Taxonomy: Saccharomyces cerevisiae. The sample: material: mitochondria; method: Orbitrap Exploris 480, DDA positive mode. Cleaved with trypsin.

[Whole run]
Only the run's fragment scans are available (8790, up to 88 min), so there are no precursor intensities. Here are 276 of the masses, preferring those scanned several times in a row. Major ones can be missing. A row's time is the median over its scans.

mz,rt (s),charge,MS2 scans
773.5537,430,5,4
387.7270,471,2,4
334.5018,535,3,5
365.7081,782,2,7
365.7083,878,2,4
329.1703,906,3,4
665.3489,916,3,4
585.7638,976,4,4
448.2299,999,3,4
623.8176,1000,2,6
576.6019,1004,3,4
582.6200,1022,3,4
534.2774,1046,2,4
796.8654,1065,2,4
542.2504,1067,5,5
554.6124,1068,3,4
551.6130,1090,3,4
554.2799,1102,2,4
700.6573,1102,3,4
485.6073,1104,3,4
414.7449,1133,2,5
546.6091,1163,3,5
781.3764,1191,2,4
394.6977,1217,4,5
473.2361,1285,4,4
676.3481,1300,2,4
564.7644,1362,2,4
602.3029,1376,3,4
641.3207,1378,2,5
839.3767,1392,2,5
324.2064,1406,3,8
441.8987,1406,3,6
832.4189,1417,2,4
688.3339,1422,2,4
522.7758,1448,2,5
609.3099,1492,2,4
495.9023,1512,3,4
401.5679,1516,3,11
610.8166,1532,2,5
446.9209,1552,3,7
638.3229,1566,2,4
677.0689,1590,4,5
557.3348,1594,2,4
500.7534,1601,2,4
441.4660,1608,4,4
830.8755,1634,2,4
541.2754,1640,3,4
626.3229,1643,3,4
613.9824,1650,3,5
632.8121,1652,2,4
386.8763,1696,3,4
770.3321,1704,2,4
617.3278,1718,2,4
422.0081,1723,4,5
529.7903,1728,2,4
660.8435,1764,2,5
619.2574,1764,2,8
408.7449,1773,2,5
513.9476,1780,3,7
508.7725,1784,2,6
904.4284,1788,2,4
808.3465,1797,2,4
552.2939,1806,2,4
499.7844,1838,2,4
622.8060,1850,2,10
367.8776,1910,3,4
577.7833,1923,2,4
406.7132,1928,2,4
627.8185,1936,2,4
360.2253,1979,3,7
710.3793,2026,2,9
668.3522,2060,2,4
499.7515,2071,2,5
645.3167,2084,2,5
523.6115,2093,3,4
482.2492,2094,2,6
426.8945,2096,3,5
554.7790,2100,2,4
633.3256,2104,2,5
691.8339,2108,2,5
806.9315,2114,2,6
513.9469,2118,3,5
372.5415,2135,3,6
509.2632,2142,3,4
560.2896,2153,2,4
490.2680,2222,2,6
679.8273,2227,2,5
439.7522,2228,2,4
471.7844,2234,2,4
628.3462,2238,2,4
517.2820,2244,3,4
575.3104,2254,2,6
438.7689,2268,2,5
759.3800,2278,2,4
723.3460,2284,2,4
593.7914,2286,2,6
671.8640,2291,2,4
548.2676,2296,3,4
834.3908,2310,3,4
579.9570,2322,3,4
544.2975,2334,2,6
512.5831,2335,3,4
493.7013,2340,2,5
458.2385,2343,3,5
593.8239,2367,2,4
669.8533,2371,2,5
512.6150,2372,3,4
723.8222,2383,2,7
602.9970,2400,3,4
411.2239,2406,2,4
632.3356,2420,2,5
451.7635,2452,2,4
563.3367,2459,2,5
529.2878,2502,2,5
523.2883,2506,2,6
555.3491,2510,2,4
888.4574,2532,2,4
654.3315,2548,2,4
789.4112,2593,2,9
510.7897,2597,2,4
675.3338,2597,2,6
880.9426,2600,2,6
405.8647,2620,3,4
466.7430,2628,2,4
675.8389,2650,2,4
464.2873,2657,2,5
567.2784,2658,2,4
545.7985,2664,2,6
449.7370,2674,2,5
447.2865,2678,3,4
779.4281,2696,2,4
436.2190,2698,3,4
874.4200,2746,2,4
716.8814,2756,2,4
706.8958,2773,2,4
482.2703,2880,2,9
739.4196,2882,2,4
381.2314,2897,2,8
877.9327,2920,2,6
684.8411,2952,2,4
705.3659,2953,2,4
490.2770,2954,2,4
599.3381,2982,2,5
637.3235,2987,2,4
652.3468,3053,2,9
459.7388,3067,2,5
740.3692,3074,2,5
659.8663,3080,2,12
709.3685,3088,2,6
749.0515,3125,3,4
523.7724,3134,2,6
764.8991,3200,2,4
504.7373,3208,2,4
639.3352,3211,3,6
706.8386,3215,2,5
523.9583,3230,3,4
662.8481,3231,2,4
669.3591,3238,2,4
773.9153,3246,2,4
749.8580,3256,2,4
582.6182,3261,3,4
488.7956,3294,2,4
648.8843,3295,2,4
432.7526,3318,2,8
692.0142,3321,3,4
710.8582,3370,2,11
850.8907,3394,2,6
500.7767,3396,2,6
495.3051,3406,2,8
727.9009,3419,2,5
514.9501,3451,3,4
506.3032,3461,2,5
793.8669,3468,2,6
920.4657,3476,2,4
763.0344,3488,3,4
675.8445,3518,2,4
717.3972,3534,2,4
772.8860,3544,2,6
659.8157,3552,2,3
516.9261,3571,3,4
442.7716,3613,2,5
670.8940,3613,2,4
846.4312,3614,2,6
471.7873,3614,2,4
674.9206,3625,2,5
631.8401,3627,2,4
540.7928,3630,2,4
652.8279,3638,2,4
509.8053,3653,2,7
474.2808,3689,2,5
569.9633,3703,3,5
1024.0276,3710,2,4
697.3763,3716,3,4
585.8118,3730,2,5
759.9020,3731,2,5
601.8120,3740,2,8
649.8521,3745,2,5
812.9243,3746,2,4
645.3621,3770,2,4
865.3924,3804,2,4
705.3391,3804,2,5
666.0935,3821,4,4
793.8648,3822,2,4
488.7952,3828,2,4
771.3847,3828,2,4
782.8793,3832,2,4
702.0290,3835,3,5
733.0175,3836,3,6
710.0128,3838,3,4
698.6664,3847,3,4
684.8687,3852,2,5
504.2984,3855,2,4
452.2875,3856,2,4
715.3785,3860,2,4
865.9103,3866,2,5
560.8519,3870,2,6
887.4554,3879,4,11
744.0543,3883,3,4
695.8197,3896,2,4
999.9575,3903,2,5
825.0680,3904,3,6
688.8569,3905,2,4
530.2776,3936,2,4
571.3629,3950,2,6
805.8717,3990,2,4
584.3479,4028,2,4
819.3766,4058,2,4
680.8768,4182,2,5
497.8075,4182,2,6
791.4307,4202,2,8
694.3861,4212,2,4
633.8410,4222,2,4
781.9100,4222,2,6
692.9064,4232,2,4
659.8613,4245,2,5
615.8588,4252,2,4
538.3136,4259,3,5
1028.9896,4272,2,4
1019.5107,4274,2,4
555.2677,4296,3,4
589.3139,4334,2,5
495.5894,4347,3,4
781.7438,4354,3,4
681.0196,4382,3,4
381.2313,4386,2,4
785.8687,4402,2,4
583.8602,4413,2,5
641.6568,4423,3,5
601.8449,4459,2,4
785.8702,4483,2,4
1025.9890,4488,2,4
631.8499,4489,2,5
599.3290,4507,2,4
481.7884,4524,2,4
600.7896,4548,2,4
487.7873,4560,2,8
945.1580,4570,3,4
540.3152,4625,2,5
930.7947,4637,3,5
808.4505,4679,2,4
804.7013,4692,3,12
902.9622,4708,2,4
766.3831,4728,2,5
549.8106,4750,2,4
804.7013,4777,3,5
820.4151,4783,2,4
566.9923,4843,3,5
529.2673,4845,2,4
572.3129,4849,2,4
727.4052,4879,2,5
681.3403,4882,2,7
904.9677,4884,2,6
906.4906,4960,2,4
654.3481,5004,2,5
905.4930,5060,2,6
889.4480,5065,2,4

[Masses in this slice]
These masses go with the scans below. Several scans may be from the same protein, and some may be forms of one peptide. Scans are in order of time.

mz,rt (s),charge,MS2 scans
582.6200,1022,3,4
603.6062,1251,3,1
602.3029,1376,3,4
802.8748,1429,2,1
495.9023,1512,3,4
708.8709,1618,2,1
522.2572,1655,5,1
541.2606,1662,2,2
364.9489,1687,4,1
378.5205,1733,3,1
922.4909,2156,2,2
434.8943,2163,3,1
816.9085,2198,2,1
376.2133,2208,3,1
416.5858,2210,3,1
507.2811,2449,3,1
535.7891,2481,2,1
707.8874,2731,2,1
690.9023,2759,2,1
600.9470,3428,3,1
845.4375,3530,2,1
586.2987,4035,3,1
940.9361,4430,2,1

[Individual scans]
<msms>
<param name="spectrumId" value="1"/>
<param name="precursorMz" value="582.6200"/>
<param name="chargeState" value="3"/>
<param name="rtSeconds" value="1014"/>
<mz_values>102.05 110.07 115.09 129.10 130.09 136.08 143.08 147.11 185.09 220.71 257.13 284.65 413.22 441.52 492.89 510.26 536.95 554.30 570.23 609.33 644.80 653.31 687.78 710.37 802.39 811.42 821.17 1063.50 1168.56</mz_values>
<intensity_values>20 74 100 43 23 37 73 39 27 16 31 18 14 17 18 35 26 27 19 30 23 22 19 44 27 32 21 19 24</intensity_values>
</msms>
ID: AANLAHDNQTTVEAYK 0.99
Source protein: Eisosome protein 1 (EIS1, Q05050)
Fragment assignments:
mz,ion
147.11,y(1)
510.26,y(4)
609.33,y(5)
710.37,y(6)
811.42,y(7)
1168.56,y(10)
653.31,y(11)^2
802.39,y(14)^2
143.08,b(2)
257.13,b(3)
129.10,y(1)-18
130.09,y(1)-17
644.80,y(11)-17^2
115.09,a(2)
102.05,immonium E
110.07,immonium H
136.08,immonium Y

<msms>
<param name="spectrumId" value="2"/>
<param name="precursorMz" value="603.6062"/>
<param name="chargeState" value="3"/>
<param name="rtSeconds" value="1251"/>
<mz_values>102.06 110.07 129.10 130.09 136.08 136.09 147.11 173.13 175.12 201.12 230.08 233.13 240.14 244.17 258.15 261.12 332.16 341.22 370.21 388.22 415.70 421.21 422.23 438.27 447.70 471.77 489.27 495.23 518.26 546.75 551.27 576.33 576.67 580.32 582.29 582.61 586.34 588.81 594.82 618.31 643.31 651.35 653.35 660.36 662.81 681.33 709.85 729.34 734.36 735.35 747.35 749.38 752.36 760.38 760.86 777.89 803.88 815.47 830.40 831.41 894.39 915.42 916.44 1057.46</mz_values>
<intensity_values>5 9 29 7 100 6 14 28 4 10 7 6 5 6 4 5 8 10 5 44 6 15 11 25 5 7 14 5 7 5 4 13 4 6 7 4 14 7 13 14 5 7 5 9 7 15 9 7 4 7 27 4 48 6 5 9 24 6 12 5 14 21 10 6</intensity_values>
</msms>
ID: KEYPYAYM[Oxidation]EETPGSK 0.99
Source protein: Acetolactate synthase catalytic subunit, mitochondrial (ILV2, P07342)
Fragment assignments:
mz,ion
147.11,y(1)
388.22,y(4)
489.27,y(5)
618.31,y(6)
747.35,y(7)
894.39,y(8)
447.70,y(8)^2
1057.46,y(9)
258.15,b(2)
421.21,b(3)
518.26,b(4)
681.33,b(5)
752.36,b(6)
915.42,b(7)
129.10,y(1)-18
130.09,y(1)-17
370.21,y(4)-18
729.34,y(7)-18
830.40,y(8)-64
415.70,y(8)-64^2
240.14,b(2)-18
332.16,b(5)-18^2
734.36,b(6)-18
233.13,int. YP-28
261.12,int. YP
495.23,int. YPYA
102.06,immonium E
136.08,immonium Y

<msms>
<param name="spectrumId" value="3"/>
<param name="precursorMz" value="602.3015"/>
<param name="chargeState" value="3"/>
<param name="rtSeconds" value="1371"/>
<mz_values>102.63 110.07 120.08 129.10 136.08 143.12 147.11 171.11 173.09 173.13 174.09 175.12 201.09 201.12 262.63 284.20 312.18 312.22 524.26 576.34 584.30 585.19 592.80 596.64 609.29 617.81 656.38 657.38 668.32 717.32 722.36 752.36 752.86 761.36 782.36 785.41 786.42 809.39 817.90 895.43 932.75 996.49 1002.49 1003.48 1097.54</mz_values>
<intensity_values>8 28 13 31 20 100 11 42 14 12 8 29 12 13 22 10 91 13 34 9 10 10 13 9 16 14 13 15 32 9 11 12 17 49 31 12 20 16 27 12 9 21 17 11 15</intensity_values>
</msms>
ID: GLLSAEHTTLNGSPDHR 0.99
Source protein: Cysteine desulfurase, mitochondrial (NFS1, P25374)
Fragment assignments:
mz,ion
175.12,y(1)
312.18,y(2)
524.26,y(4)
262.63,y(4)^2
668.32,y(6)
782.36,y(7)
895.43,y(8)
996.49,y(9)
1097.54,y(10)
617.81,y(11)^2
761.36,y(14)^2
817.90,y(15)^2
171.11,b(2)
284.20,b(3)
609.29,y(11)-17^2
752.36,y(14)-18^2
752.86,y(14)-17^2
809.39,y(15)-17^2
143.12,a(2)
596.64,prec-17^3
173.09,int. AE-28
173.13,int. LS-28
201.09,int. AE
201.12,int. LS
110.07,immonium H

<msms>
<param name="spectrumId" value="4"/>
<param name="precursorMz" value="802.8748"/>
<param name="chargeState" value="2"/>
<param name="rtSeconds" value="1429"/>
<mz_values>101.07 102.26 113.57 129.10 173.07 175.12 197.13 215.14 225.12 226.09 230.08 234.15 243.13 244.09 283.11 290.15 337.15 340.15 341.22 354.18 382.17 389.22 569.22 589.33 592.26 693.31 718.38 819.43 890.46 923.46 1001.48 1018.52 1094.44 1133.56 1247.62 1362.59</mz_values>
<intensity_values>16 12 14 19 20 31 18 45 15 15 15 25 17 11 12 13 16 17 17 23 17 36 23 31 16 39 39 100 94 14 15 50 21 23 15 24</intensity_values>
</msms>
ID: ELDNDQATETVVDR 0.99
Source protein: Exoribonuclease II, mitochondrial (DSS1, P39112)
Fragment assignments:
mz,ion
175.12,y(1)
290.15,y(2)
389.22,y(3)
589.33,y(5)
718.38,y(6)
819.43,y(7)
890.46,y(8)
1018.52,y(9)
1133.56,y(10)
243.13,b(2)
1001.48,y(9)-17
225.12,b(2)-18
340.15,b(3)-18
569.22,b(5)-18
215.14,a(2)
230.08,int. DN
101.07,immonium Q

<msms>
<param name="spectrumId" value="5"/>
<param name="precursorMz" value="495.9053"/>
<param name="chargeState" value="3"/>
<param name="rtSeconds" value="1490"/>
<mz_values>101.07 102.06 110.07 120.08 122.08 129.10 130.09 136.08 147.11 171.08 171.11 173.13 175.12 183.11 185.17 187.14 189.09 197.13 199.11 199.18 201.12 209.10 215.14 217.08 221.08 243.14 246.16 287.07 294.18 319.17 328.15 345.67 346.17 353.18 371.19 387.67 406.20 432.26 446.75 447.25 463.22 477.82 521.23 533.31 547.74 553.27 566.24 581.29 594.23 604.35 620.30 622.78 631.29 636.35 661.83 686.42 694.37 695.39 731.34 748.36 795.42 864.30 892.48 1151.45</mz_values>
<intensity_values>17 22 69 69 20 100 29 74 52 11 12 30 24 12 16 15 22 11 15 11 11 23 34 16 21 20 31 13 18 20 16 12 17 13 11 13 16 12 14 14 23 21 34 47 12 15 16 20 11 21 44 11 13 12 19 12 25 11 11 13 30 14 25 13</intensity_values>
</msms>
ID: VC[Methylthio]HAHPTLSEAFK 0.99
Source protein: Dihydrolipoyl dehydrogenase, mitochondrial (LPD1, P09624)
Fragment assignments:
mz,ion
147.11,y(1)
294.18,y(2)
183.11,y(3)^2
581.29,y(5)
795.42,y(7)
892.48,y(8)
446.75,y(8)^2
594.23,b(5)
129.10,y(1)-18
130.09,y(1)-17
387.67,b(7)-18^2
221.08,a(2)
566.24,a(5)
102.06,immonium E
110.07,immonium H
120.08,immonium F
447.25,y(8)^2 13C

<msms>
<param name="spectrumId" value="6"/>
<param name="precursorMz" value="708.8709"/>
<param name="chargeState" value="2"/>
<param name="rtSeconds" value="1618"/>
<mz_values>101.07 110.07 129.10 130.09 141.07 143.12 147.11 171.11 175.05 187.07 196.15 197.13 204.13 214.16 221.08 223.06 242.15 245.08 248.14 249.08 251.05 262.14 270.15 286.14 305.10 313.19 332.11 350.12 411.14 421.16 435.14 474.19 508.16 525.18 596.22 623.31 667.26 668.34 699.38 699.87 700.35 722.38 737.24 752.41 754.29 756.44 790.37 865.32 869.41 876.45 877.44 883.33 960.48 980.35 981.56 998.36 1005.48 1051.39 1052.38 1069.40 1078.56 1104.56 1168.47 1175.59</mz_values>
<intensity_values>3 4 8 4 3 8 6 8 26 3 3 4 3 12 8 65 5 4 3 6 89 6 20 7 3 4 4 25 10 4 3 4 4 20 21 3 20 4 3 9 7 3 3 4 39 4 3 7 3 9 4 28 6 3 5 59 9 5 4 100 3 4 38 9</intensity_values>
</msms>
ID: QIAVEGDATTNLGK 0.50
Source protein: Acetolactate synthase catalytic subunit, mitochondrial (ILV2, P07342), if the peptide is right
Fragment assignments:
mz,ion
147.11,y(1)
204.13,y(2)
876.45,y(9)
1005.48,y(10)
1104.56,y(11)
1175.59,y(12)
242.15,b(2)
313.19,b(3)
129.10,y(1)-18
130.09,y(1)-17
101.07,a(1)
214.16,a(2)
699.87,prec-18^2
700.35,prec-17^2

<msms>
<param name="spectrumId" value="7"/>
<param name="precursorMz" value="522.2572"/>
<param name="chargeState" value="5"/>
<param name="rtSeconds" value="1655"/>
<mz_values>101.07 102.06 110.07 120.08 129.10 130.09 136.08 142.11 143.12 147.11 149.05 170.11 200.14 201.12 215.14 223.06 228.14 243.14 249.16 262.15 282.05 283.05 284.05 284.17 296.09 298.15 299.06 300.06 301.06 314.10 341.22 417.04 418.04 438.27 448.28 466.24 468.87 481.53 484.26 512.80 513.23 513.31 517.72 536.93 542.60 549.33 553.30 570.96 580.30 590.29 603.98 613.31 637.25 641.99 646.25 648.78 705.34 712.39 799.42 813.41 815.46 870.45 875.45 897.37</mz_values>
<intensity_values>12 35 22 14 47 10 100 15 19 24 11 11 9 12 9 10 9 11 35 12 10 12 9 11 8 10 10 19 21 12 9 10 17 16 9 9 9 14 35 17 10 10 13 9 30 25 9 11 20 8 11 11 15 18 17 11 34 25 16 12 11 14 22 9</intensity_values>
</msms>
ID: KEQEELLKPYHDDLANAEAEHK 0.90
Source protein: Eisosome protein 1 (EIS1, Q05050)
Fragment assignments:
mz,ion
147.11,y(1)
284.17,y(2)
484.26,y(4)
613.31,y(5)
870.45,b(7)
813.41,b(13)^2
542.60,b(13)^3
580.30,b(14)^3
603.98,b(15)^3
641.99,b(16)^3
129.10,y(1)-18
130.09,y(1)-17
466.24,y(4)-18
298.15,y(5)-18^2
101.07,immonium Q
102.06,immonium E
110.07,immonium H
136.08,immonium Y

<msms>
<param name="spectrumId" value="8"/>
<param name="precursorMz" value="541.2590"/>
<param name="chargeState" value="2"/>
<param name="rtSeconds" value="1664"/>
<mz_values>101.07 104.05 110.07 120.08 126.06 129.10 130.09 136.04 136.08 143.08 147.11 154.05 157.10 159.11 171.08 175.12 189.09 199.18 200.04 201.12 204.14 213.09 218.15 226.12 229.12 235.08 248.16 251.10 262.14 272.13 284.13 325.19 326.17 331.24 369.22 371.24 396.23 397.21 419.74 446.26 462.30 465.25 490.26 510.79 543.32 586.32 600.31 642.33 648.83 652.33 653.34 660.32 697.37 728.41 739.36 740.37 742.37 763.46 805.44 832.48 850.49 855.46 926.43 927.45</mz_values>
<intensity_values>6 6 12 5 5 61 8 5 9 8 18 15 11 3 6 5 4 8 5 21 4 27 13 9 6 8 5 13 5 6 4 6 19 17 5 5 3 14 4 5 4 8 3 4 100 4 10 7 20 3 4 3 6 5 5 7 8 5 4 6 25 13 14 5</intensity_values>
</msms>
ID: GVDASFDSVGK 0.90
Source protein: Probable quinone oxidoreductase (ZTA1, P38230)
Fragment assignments:
mz,ion
147.11,y(1)
204.14,y(2)
652.33,y(6)
739.36,y(7)
157.10,b(2)
272.13,b(3)
130.09,y(1)-17
129.10,a(2)
120.08,immonium F

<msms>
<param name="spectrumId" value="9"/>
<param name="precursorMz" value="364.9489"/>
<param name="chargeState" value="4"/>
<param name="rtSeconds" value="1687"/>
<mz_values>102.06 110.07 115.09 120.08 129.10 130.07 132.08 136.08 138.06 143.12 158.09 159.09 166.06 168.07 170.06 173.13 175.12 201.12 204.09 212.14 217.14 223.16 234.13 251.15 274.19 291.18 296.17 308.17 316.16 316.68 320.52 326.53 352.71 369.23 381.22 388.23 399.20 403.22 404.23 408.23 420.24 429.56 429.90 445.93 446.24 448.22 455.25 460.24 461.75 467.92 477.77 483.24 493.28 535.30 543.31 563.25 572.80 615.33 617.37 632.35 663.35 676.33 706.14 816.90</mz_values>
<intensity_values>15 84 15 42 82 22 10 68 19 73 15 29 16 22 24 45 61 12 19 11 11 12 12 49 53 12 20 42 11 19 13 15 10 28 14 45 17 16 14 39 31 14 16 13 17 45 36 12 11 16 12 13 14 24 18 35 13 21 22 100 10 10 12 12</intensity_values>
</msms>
ID: GLHLEM[Oxidation]KPFNVR 0.99
Source protein: NADPH-dependent 1-acyldihydroxyacetone phosphate reductase (AYR1, P40471)
Fragment assignments:
mz,ion
175.12,y(1)
274.19,y(2)
388.23,y(3)
535.30,y(4)
632.35,y(5)
316.68,y(5)^2
429.56,y(10)^3
308.17,b(3)
461.75,b(8)^2
158.09,y(1)-17
615.33,y(5)-17
143.12,a(2)
493.28,int. LHLE
102.06,immonium E
110.07,immonium H
120.08,immonium F
429.90,y(10)^3 13C

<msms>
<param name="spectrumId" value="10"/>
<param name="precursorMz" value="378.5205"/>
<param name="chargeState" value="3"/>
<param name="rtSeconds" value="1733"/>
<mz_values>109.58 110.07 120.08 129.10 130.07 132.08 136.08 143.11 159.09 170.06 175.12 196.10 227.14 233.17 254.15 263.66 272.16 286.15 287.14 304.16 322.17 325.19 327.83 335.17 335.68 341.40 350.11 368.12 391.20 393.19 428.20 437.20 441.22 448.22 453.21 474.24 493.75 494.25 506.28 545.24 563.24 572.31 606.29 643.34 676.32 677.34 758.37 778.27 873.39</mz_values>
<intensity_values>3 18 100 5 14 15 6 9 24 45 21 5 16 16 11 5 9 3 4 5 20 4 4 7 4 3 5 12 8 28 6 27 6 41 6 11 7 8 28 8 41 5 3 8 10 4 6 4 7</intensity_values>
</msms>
ID: FIDDHIMSR 0.90
Source protein: Large ribosomal subunit protein mL44 (MRPL3, P36516)
Fragment assignments:
mz,ion
175.12,y(1)
393.19,y(3)
506.28,y(4)
643.34,y(5)
322.17,y(5)^2
758.37,y(6)
873.39,y(7)
437.20,y(7)^2
493.75,y(8)^2
428.20,y(7)-18^2
233.17,a(2)
368.12,int. DDH
110.07,immonium H
120.08,immonium F
494.25,y(8)^2 13C

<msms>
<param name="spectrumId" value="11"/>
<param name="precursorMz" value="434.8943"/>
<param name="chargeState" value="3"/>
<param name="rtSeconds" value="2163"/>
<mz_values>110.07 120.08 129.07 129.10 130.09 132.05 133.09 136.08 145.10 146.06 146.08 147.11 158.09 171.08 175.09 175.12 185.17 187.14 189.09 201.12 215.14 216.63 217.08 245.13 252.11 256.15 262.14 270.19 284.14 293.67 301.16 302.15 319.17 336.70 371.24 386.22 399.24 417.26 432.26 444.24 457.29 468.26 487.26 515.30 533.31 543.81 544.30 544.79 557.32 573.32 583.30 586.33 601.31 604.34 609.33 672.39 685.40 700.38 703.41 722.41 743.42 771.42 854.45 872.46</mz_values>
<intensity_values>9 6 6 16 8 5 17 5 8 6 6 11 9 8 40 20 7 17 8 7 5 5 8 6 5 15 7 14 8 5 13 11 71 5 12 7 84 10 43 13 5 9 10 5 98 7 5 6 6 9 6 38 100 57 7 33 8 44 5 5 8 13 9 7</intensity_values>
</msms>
ID: TDLGGHLAYLDK 0.99
Source protein: Medium-chain fatty acid ethyl ester synthase/esterase 2 (EHT1, P38295)
Fragment assignments:
mz,ion
147.11,y(1)
262.14,y(2)
609.33,y(5)
722.41,y(6)
487.26,y(9)^2
543.81,y(10)^2
601.31,y(11)^2
217.08,b(2)
129.10,y(1)-18
130.09,y(1)-17
189.09,a(2)
110.07,immonium H
136.08,immonium Y

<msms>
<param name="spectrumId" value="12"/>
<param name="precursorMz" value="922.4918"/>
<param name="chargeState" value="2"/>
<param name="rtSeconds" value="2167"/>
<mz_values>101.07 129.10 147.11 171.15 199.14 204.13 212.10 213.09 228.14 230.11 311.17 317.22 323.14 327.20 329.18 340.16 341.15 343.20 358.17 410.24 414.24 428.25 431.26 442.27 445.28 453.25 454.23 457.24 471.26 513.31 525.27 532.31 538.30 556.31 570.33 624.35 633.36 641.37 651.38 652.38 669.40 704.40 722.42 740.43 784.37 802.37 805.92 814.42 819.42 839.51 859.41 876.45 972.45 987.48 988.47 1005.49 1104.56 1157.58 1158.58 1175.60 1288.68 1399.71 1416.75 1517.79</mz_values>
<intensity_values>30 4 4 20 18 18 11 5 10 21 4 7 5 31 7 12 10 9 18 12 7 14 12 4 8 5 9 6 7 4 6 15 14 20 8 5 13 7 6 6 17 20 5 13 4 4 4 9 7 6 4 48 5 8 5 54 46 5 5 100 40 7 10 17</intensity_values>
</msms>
ID: VVQTQIAVEGDATTNLGK 0.99
Source protein: Acetolactate synthase catalytic subunit, mitochondrial (ILV2, P07342)
Fragment assignments:
mz,ion
147.11,y(1)
204.13,y(2)
317.22,y(3)
431.26,y(4)
532.31,y(5)
633.36,y(6)
704.40,y(7)
819.42,y(8)
876.45,y(9)
1005.49,y(10)
1104.56,y(11)
1175.60,y(12)
1288.68,y(13)
1416.75,y(14)
1517.79,y(15)
199.14,b(2)
327.20,b(3)
428.25,b(4)
556.31,b(5)
669.40,b(6)
740.43,b(7)
839.51,b(8)
129.10,y(1)-18
414.24,y(4)-17
859.41,y(9)-17
987.48,y(10)-18
988.47,y(10)-17
1157.58,y(12)-18
1158.58,y(12)-17
1399.71,y(14)-17
814.42,y(16)-18^2
410.24,b(4)-18
538.30,b(5)-18
651.38,b(6)-18
722.42,b(7)-18
171.15,a(2)
212.10,int. QT-18
228.14,int. VQ
230.11,int. QT
311.17,int. VQT-18
329.18,int. VQT
340.16,int. QTQ-18
343.20,int. TQI
358.17,int. QTQ
457.24,int. VQTQ
471.26,int. QTQI
101.07,immonium Q

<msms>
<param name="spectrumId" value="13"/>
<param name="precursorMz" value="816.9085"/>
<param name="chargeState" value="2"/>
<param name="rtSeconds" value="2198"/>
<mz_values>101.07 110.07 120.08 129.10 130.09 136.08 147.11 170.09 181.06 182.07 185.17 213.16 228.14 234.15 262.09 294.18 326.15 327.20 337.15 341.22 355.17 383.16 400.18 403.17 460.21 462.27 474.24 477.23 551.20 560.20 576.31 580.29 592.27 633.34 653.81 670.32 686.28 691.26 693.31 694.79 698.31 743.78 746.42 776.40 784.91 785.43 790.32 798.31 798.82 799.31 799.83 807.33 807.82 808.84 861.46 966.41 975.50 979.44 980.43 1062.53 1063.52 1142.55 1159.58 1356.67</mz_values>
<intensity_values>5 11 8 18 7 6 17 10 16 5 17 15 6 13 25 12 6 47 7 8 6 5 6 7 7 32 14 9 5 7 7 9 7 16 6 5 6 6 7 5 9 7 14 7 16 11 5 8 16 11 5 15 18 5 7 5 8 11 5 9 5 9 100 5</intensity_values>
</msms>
ID: VLNM[Oxidation]PSNDLGNPAFK 0.99
Source protein: Serine--tRNA ligase, mitochondrial (DIA4, P38705)
Fragment assignments:
mz,ion
147.11,y(1)
294.18,y(2)
462.27,y(4)
576.31,y(5)
633.34,y(6)
746.42,y(7)
975.50,y(9)
1062.53,y(10)
1159.58,y(11)
580.29,y(11)^2
653.81,y(12)^2
213.16,b(2)
327.20,b(3)
474.24,b(4)
129.10,y(1)-18
130.09,y(1)-17
1142.55,y(11)-17
1356.67,y(13)-64
185.17,a(2)
784.91,prec-64^2
228.14,int. LN
262.09,int. NM[Oxidation]
400.18,int. NDLG
120.08,immonium F

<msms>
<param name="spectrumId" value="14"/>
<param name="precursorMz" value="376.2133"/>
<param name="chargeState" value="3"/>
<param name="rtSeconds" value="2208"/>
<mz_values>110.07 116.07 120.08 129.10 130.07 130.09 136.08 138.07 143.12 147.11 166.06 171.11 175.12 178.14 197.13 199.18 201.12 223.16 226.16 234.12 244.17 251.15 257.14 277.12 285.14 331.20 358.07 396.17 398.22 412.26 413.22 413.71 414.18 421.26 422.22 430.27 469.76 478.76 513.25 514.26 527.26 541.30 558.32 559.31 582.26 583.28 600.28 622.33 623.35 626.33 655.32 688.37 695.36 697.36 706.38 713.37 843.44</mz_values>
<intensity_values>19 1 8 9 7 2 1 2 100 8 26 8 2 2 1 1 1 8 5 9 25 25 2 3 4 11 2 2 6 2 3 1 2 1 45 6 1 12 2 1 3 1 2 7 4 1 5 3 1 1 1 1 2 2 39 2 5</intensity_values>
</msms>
ID: GIIHFEVSPK 0.99
Source protein: Acetolactate synthase catalytic subunit, mitochondrial (ILV2, P07342)
Fragment assignments:
mz,ion
147.11,y(1)
244.17,y(2)
331.20,y(3)
430.27,y(4)
559.31,y(5)
706.38,y(6)
843.44,y(7)
422.22,y(7)^2
478.76,y(8)^2
171.11,b(2)
421.26,b(4)
697.36,b(6)
129.10,y(1)-18
130.09,y(1)-17
226.16,y(2)-18
412.26,y(4)-18
541.30,y(5)-18
688.37,y(6)-18
413.22,y(7)-18^2
413.71,y(7)-17^2
469.76,y(8)-18^2
143.12,a(2)
223.16,int. IH-28
251.15,int. IH
257.14,int. HF-28
277.12,int. FE
285.14,int. HF
396.17,int. HFE-18
398.22,int. IHF
414.18,int. HFE
513.25,int. HFEV
527.26,int. IHFE
110.07,immonium H
120.08,immonium F

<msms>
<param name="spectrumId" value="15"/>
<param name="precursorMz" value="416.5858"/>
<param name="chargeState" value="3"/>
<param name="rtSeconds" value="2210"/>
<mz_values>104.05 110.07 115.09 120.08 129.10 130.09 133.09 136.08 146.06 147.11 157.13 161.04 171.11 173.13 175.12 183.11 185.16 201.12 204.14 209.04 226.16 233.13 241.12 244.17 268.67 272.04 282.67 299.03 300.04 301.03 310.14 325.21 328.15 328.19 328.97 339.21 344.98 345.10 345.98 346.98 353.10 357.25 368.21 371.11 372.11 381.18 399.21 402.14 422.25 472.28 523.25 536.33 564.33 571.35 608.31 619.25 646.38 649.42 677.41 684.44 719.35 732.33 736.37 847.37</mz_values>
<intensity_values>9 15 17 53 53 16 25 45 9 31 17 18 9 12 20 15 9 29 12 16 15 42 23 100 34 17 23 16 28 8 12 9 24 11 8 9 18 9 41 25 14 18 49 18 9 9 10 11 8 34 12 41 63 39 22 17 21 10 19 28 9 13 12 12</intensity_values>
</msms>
ID: GRPGPVLVDLPK 0.99
Source protein: Acetolactate synthase catalytic subunit, mitochondrial (ILV2, P07342)
Fragment assignments:
mz,ion
147.11,y(1)
244.17,y(2)
357.25,y(3)
472.28,y(4)
571.35,y(5)
684.44,y(6)
368.21,b(4)
233.13,b(5)^2
564.33,b(6)
282.67,b(6)^2
677.41,b(7)
339.21,b(7)^2
129.10,y(1)-18
130.09,y(1)-17
226.16,y(2)-18
536.33,a(6)
649.42,a(7)

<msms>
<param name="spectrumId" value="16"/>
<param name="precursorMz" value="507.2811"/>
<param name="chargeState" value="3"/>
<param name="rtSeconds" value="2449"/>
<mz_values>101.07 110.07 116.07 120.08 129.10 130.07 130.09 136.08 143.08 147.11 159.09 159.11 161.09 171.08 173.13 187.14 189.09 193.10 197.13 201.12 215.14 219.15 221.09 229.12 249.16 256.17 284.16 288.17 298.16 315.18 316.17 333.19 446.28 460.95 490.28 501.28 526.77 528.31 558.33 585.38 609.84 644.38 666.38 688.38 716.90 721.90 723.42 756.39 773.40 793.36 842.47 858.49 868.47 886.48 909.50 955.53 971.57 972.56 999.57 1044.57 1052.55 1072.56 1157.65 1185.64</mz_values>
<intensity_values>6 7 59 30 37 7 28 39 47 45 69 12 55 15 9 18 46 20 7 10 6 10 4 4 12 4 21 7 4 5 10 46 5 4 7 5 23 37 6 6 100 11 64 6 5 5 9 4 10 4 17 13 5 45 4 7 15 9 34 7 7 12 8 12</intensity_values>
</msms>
ID: STLYGRPTPTLWK 0.99
Source protein: Vacuolar basic amino acid transporter 4 (VBA4, Q04602)
Fragment assignments:
mz,ion
147.11,y(1)
333.19,y(2)
446.28,y(3)
644.38,y(5)
842.47,y(7)
528.31,y(9)^2
609.84,y(10)^2
666.38,y(11)^2
716.90,y(12)^2
189.09,b(2)
129.10,y(1)-18
130.09,y(1)-17
315.18,y(2)-18
316.17,y(2)-17
171.08,b(2)-18
284.16,b(3)-18
161.09,a(2)
501.28,prec-18^3
187.14,int. TL-28
193.10,int. YG-28
197.13,int. TL-18
215.14,int. TL
221.09,int. YG
490.28,int. LYGR
136.08,immonium Y
159.09,immonium W

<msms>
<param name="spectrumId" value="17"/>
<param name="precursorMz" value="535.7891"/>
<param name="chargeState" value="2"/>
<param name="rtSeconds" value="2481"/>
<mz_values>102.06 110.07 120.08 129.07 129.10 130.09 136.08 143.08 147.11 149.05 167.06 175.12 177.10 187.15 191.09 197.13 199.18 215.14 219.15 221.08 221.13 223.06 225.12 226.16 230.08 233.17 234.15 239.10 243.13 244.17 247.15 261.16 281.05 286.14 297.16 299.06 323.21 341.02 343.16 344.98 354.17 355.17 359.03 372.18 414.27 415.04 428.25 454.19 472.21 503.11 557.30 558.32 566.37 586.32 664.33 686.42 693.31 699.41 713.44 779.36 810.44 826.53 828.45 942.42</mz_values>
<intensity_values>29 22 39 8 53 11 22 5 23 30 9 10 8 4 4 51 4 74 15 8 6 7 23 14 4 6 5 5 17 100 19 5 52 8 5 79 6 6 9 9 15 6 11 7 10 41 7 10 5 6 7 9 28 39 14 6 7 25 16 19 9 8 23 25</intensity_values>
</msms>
ID: EIC[Methylthio]LKYKK 0.85
Source protein: Sporulation-specific protein 21 (SPO21, Q12411)
Fragment assignments:
mz,ion
147.11,y(1)
566.37,y(4)
828.45,y(6)
243.13,b(2)
129.10,y(1)-18
130.09,y(1)-17
225.12,b(2)-18
779.36,b(6)-17
102.06,a(1)
215.14,a(2)
136.08,immonium Y

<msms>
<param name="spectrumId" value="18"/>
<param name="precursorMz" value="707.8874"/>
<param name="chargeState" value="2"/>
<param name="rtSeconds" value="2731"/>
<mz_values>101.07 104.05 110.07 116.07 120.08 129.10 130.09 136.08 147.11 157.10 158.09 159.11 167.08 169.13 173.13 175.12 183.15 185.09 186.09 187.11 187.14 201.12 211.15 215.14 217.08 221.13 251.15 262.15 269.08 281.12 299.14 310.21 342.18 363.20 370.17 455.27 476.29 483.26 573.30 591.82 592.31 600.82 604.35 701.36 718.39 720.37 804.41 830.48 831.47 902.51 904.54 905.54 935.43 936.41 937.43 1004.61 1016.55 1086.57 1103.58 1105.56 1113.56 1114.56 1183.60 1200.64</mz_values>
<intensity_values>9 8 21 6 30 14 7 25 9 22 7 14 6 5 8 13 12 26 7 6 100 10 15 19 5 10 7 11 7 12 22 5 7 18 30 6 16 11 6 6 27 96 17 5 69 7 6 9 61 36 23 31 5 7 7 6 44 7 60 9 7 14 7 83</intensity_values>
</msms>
ID: TLPSNALNQLTSR 0.99
Source protein: Acetolactate synthase catalytic subunit, mitochondrial (ILV2, P07342)
Fragment assignments:
mz,ion
175.12,y(1)
262.15,y(2)
363.20,y(3)
476.29,y(4)
604.35,y(5)
718.39,y(6)
831.47,y(7)
902.51,y(8)
1016.55,y(9)
1103.58,y(10)
1200.64,y(11)
600.82,y(11)^2
215.14,b(2)
158.09,y(1)-17
701.36,y(6)-17
591.82,y(11)-18^2
592.31,y(11)-17^2
187.14,a(2)
157.10,int. PS-28
167.08,int. PS-18
183.15,int. LP-28
185.09,int. PS
186.09,int. NA
211.15,int. LP
281.12,int. PSN-18
299.14,int. PSN
370.17,int. PSNA
483.26,int. PSNAL
101.07,immonium Q

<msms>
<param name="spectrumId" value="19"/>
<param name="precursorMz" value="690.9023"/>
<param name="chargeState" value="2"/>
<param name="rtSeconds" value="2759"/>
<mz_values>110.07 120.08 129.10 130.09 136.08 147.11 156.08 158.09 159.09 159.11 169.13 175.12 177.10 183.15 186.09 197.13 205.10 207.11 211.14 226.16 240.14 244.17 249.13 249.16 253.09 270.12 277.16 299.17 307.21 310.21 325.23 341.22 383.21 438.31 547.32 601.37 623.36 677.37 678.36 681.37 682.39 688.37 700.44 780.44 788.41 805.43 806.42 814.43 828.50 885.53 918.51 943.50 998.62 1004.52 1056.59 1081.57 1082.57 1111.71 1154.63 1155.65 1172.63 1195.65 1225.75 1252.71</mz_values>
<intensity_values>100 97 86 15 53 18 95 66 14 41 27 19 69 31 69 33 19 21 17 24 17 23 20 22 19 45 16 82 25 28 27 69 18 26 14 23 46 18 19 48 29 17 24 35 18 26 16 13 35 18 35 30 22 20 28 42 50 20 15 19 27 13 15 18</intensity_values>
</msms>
ID: KPVLYVGAGILNH 0.99
Source protein: Acetolactate synthase catalytic subunit, mitochondrial (ILV2, P07342)
Fragment assignments:
mz,ion
156.08,y(1)
270.12,y(2)
383.21,y(3)
681.37,y(7)
780.44,y(8)
943.50,y(9)
1056.59,y(10)
1155.65,y(11)
1252.71,y(12)
226.16,b(2)
325.23,b(3)
438.31,b(4)
601.37,b(5)
700.44,b(6)
828.50,b(8)
885.53,b(9)
998.62,b(10)
1111.71,b(11)
1225.75,b(12)
253.09,y(2)-17
307.21,b(3)-18
682.39,prec-17^2
186.09,int. GAG
299.17,int. GAGI
310.21,int. PVL
341.22,int. ILN
110.07,immonium H
136.08,immonium Y

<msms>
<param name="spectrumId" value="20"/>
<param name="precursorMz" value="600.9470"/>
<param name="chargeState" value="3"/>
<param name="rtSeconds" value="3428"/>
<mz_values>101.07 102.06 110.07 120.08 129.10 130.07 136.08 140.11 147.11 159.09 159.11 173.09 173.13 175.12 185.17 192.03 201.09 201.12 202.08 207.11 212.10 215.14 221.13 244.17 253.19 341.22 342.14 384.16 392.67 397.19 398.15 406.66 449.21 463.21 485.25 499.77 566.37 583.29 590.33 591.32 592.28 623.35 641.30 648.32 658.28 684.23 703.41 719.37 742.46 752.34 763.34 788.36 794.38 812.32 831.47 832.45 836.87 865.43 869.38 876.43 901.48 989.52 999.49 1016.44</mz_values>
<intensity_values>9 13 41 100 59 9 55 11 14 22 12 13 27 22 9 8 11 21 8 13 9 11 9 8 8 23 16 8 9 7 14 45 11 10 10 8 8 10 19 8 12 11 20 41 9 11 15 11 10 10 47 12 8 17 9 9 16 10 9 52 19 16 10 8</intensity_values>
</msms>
ID: KPGC[Methylthio]HNEILDYFYR 0.99
Source protein: Phosphatidylglycerophosphatase GEP4, mitochondrial (GEP4, P38812)
Fragment assignments:
mz,ion
175.12,y(1)
485.25,y(3)
648.32,y(4)
763.34,y(5)
876.43,y(6)
989.52,y(7)
836.87,y(13)^2
342.14,b(6)^2
812.32,b(7)
406.66,b(7)^2
463.21,b(8)^2
398.15,b(7)-17^2
684.23,int. PGC[Methylthio]HNE
102.06,immonium E
110.07,immonium H
120.08,immonium F
136.08,immonium Y

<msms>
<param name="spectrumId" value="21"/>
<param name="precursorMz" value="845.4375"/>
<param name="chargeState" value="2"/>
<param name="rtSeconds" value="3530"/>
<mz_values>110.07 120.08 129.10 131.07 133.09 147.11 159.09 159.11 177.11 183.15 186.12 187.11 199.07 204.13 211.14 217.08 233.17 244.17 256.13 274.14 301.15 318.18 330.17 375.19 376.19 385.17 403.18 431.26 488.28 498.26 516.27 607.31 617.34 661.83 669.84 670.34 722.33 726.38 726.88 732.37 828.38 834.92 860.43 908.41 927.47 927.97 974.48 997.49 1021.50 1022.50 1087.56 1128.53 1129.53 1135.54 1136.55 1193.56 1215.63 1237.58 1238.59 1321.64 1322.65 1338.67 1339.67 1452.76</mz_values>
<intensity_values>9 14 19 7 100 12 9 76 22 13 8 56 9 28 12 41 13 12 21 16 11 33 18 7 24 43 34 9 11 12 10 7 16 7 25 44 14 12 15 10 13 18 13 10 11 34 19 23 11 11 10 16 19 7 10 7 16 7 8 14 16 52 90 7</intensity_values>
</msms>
ID: LFDVGAISEENSLAPK 0.90
Source protein: tRNA pseudouridine(27/28) synthase (PUS2, P53167)
Fragment assignments:
mz,ion
147.11,y(1)
244.17,y(2)
974.48,y(9)
1087.56,y(10)
1215.63,y(12)
376.19,b(3)
129.10,y(1)-18
233.17,a(2)
120.08,immonium F

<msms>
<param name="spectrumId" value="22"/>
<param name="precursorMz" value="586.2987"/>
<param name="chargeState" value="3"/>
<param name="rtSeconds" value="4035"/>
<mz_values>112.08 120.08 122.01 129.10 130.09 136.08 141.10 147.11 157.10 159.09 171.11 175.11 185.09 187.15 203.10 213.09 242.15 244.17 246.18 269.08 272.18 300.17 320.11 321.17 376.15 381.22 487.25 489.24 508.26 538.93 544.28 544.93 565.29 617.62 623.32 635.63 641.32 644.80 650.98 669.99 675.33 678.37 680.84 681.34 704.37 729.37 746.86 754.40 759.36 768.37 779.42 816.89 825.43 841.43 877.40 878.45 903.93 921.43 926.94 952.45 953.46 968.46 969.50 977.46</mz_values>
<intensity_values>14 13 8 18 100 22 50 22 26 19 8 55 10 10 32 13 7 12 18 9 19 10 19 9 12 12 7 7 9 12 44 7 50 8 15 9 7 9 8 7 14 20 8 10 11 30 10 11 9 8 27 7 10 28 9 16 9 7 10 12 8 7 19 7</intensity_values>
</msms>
ID: IWPDYLQHWETLR 0.99
Source protein: Phosphatidylglycerophosphatase GEP4, mitochondrial (GEP4, P38812)
Fragment assignments:
mz,ion
704.37,y(5)
841.43,y(6)
969.50,y(7)
623.32,y(9)^2
680.84,y(10)^2
729.37,y(11)^2
300.17,b(2)
952.45,y(7)-17
272.18,a(2)
136.08,immonium Y
159.09,immonium W

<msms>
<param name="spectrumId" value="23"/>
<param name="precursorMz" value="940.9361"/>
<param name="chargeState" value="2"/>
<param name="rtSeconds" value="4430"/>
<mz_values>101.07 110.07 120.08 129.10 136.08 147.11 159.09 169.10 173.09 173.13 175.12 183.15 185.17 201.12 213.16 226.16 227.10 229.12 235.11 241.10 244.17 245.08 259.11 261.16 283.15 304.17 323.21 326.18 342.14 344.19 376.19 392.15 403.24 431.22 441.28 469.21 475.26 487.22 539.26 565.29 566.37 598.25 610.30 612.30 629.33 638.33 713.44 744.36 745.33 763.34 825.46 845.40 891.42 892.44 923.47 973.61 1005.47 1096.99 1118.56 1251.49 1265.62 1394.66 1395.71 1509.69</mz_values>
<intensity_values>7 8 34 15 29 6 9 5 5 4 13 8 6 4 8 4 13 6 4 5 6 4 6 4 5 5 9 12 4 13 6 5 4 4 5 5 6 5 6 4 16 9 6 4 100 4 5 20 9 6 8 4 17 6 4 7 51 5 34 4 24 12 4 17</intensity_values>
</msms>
ID: GGSGLDEFINFDPEVER 0.99
Source protein: Acetolactate synthase catalytic subunit, mitochondrial (ILV2, P07342)
Fragment assignments:
mz,ion
175.12,y(1)
304.17,y(2)
403.24,y(3)
629.33,y(5)
744.36,y(6)
891.42,y(7)
1005.47,y(8)
1118.56,y(9)
1265.62,y(10)
1394.66,y(11)
1509.69,y(12)
259.11,b(4)
487.22,b(6)
612.30,y(5)-17
241.10,b(4)-18
469.21,b(6)-18
598.25,b(7)-18
745.33,b(8)-18
201.12,int. LD-28
227.10,int. PE
229.12,int. LD
245.08,int. DE
261.16,int. FI
120.08,immonium F

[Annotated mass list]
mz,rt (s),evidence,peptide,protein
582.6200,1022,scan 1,AANLAHDNQTTVEAYK,EIS1
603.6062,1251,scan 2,KEYPYAYM[Oxidation]EETPGSK,ILV2
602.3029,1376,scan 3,GLLSAEHTTLNGSPDHR,NFS1
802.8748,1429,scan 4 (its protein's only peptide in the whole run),ELDNDQATETVVDR,DSS1 (rests on one peptide)
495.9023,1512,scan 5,VC[Methylthio]HAHPTLSEAFK,LPD1
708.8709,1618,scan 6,QIAVEGDATTNLGK (uncertain),"ILV2, if the peptide is right"
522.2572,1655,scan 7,KEQEELLKPYHDDLANAEAEHK,EIS1
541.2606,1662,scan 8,GVDASFDSVGK,ZTA1
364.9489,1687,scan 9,GLHLEM[Oxidation]KPFNVR,AYR1
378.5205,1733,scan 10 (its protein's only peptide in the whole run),FIDDHIMSR,MRPL3 (rests on one peptide)
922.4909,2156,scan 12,VVQTQIAVEGDATTNLGK,ILV2
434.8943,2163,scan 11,TDLGGHLAYLDK,EHT1
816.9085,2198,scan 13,VLNM[Oxidation]PSNDLGNPAFK,DIA4
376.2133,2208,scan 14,GIIHFEVSPK,ILV2
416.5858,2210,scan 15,GRPGPVLVDLPK,ILV2
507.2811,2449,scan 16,STLYGRPTPTLWK,VBA4
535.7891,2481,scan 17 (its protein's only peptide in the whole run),EIC[Methylthio]LKYKK,SPO21 (rests on one peptide)
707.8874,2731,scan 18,TLPSNALNQLTSR,ILV2
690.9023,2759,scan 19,KPVLYVGAGILNH,ILV2
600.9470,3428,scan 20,KPGC[Methylthio]HNEILDYFYR,GEP4
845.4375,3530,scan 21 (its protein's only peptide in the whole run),LFDVGAISEENSLAPK,PUS2 (rests on one peptide)
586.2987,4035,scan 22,IWPDYLQHWETLR,GEP4
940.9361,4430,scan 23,GGSGLDEFINFDPEVER,ILV2

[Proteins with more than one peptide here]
- Scans 1 and 7: 2 peptides of Eisosome protein 1 (EIS1, Q05050). These scans cover residues 91-106 and 535-556 of its 843 residues.
- Scans 2, 12, 14, 15, 18, 19 and 23: 7 peptides of Acetolactate synthase catalytic subunit, mitochondrial (ILV2, P07342). These scans cover residues 240-251, 267-279, 301-313, 402-411, 416-433, 456-470 and 657-673 of its 687 residues. Scan 6 may belong here too.
- Scans 20 and 22: 2 peptides of Phosphatidylglycerophosphatase GEP4, mitochondrial (GEP4, P38812). These scans cover residues 58-70 and 114-127 of its 185 residues.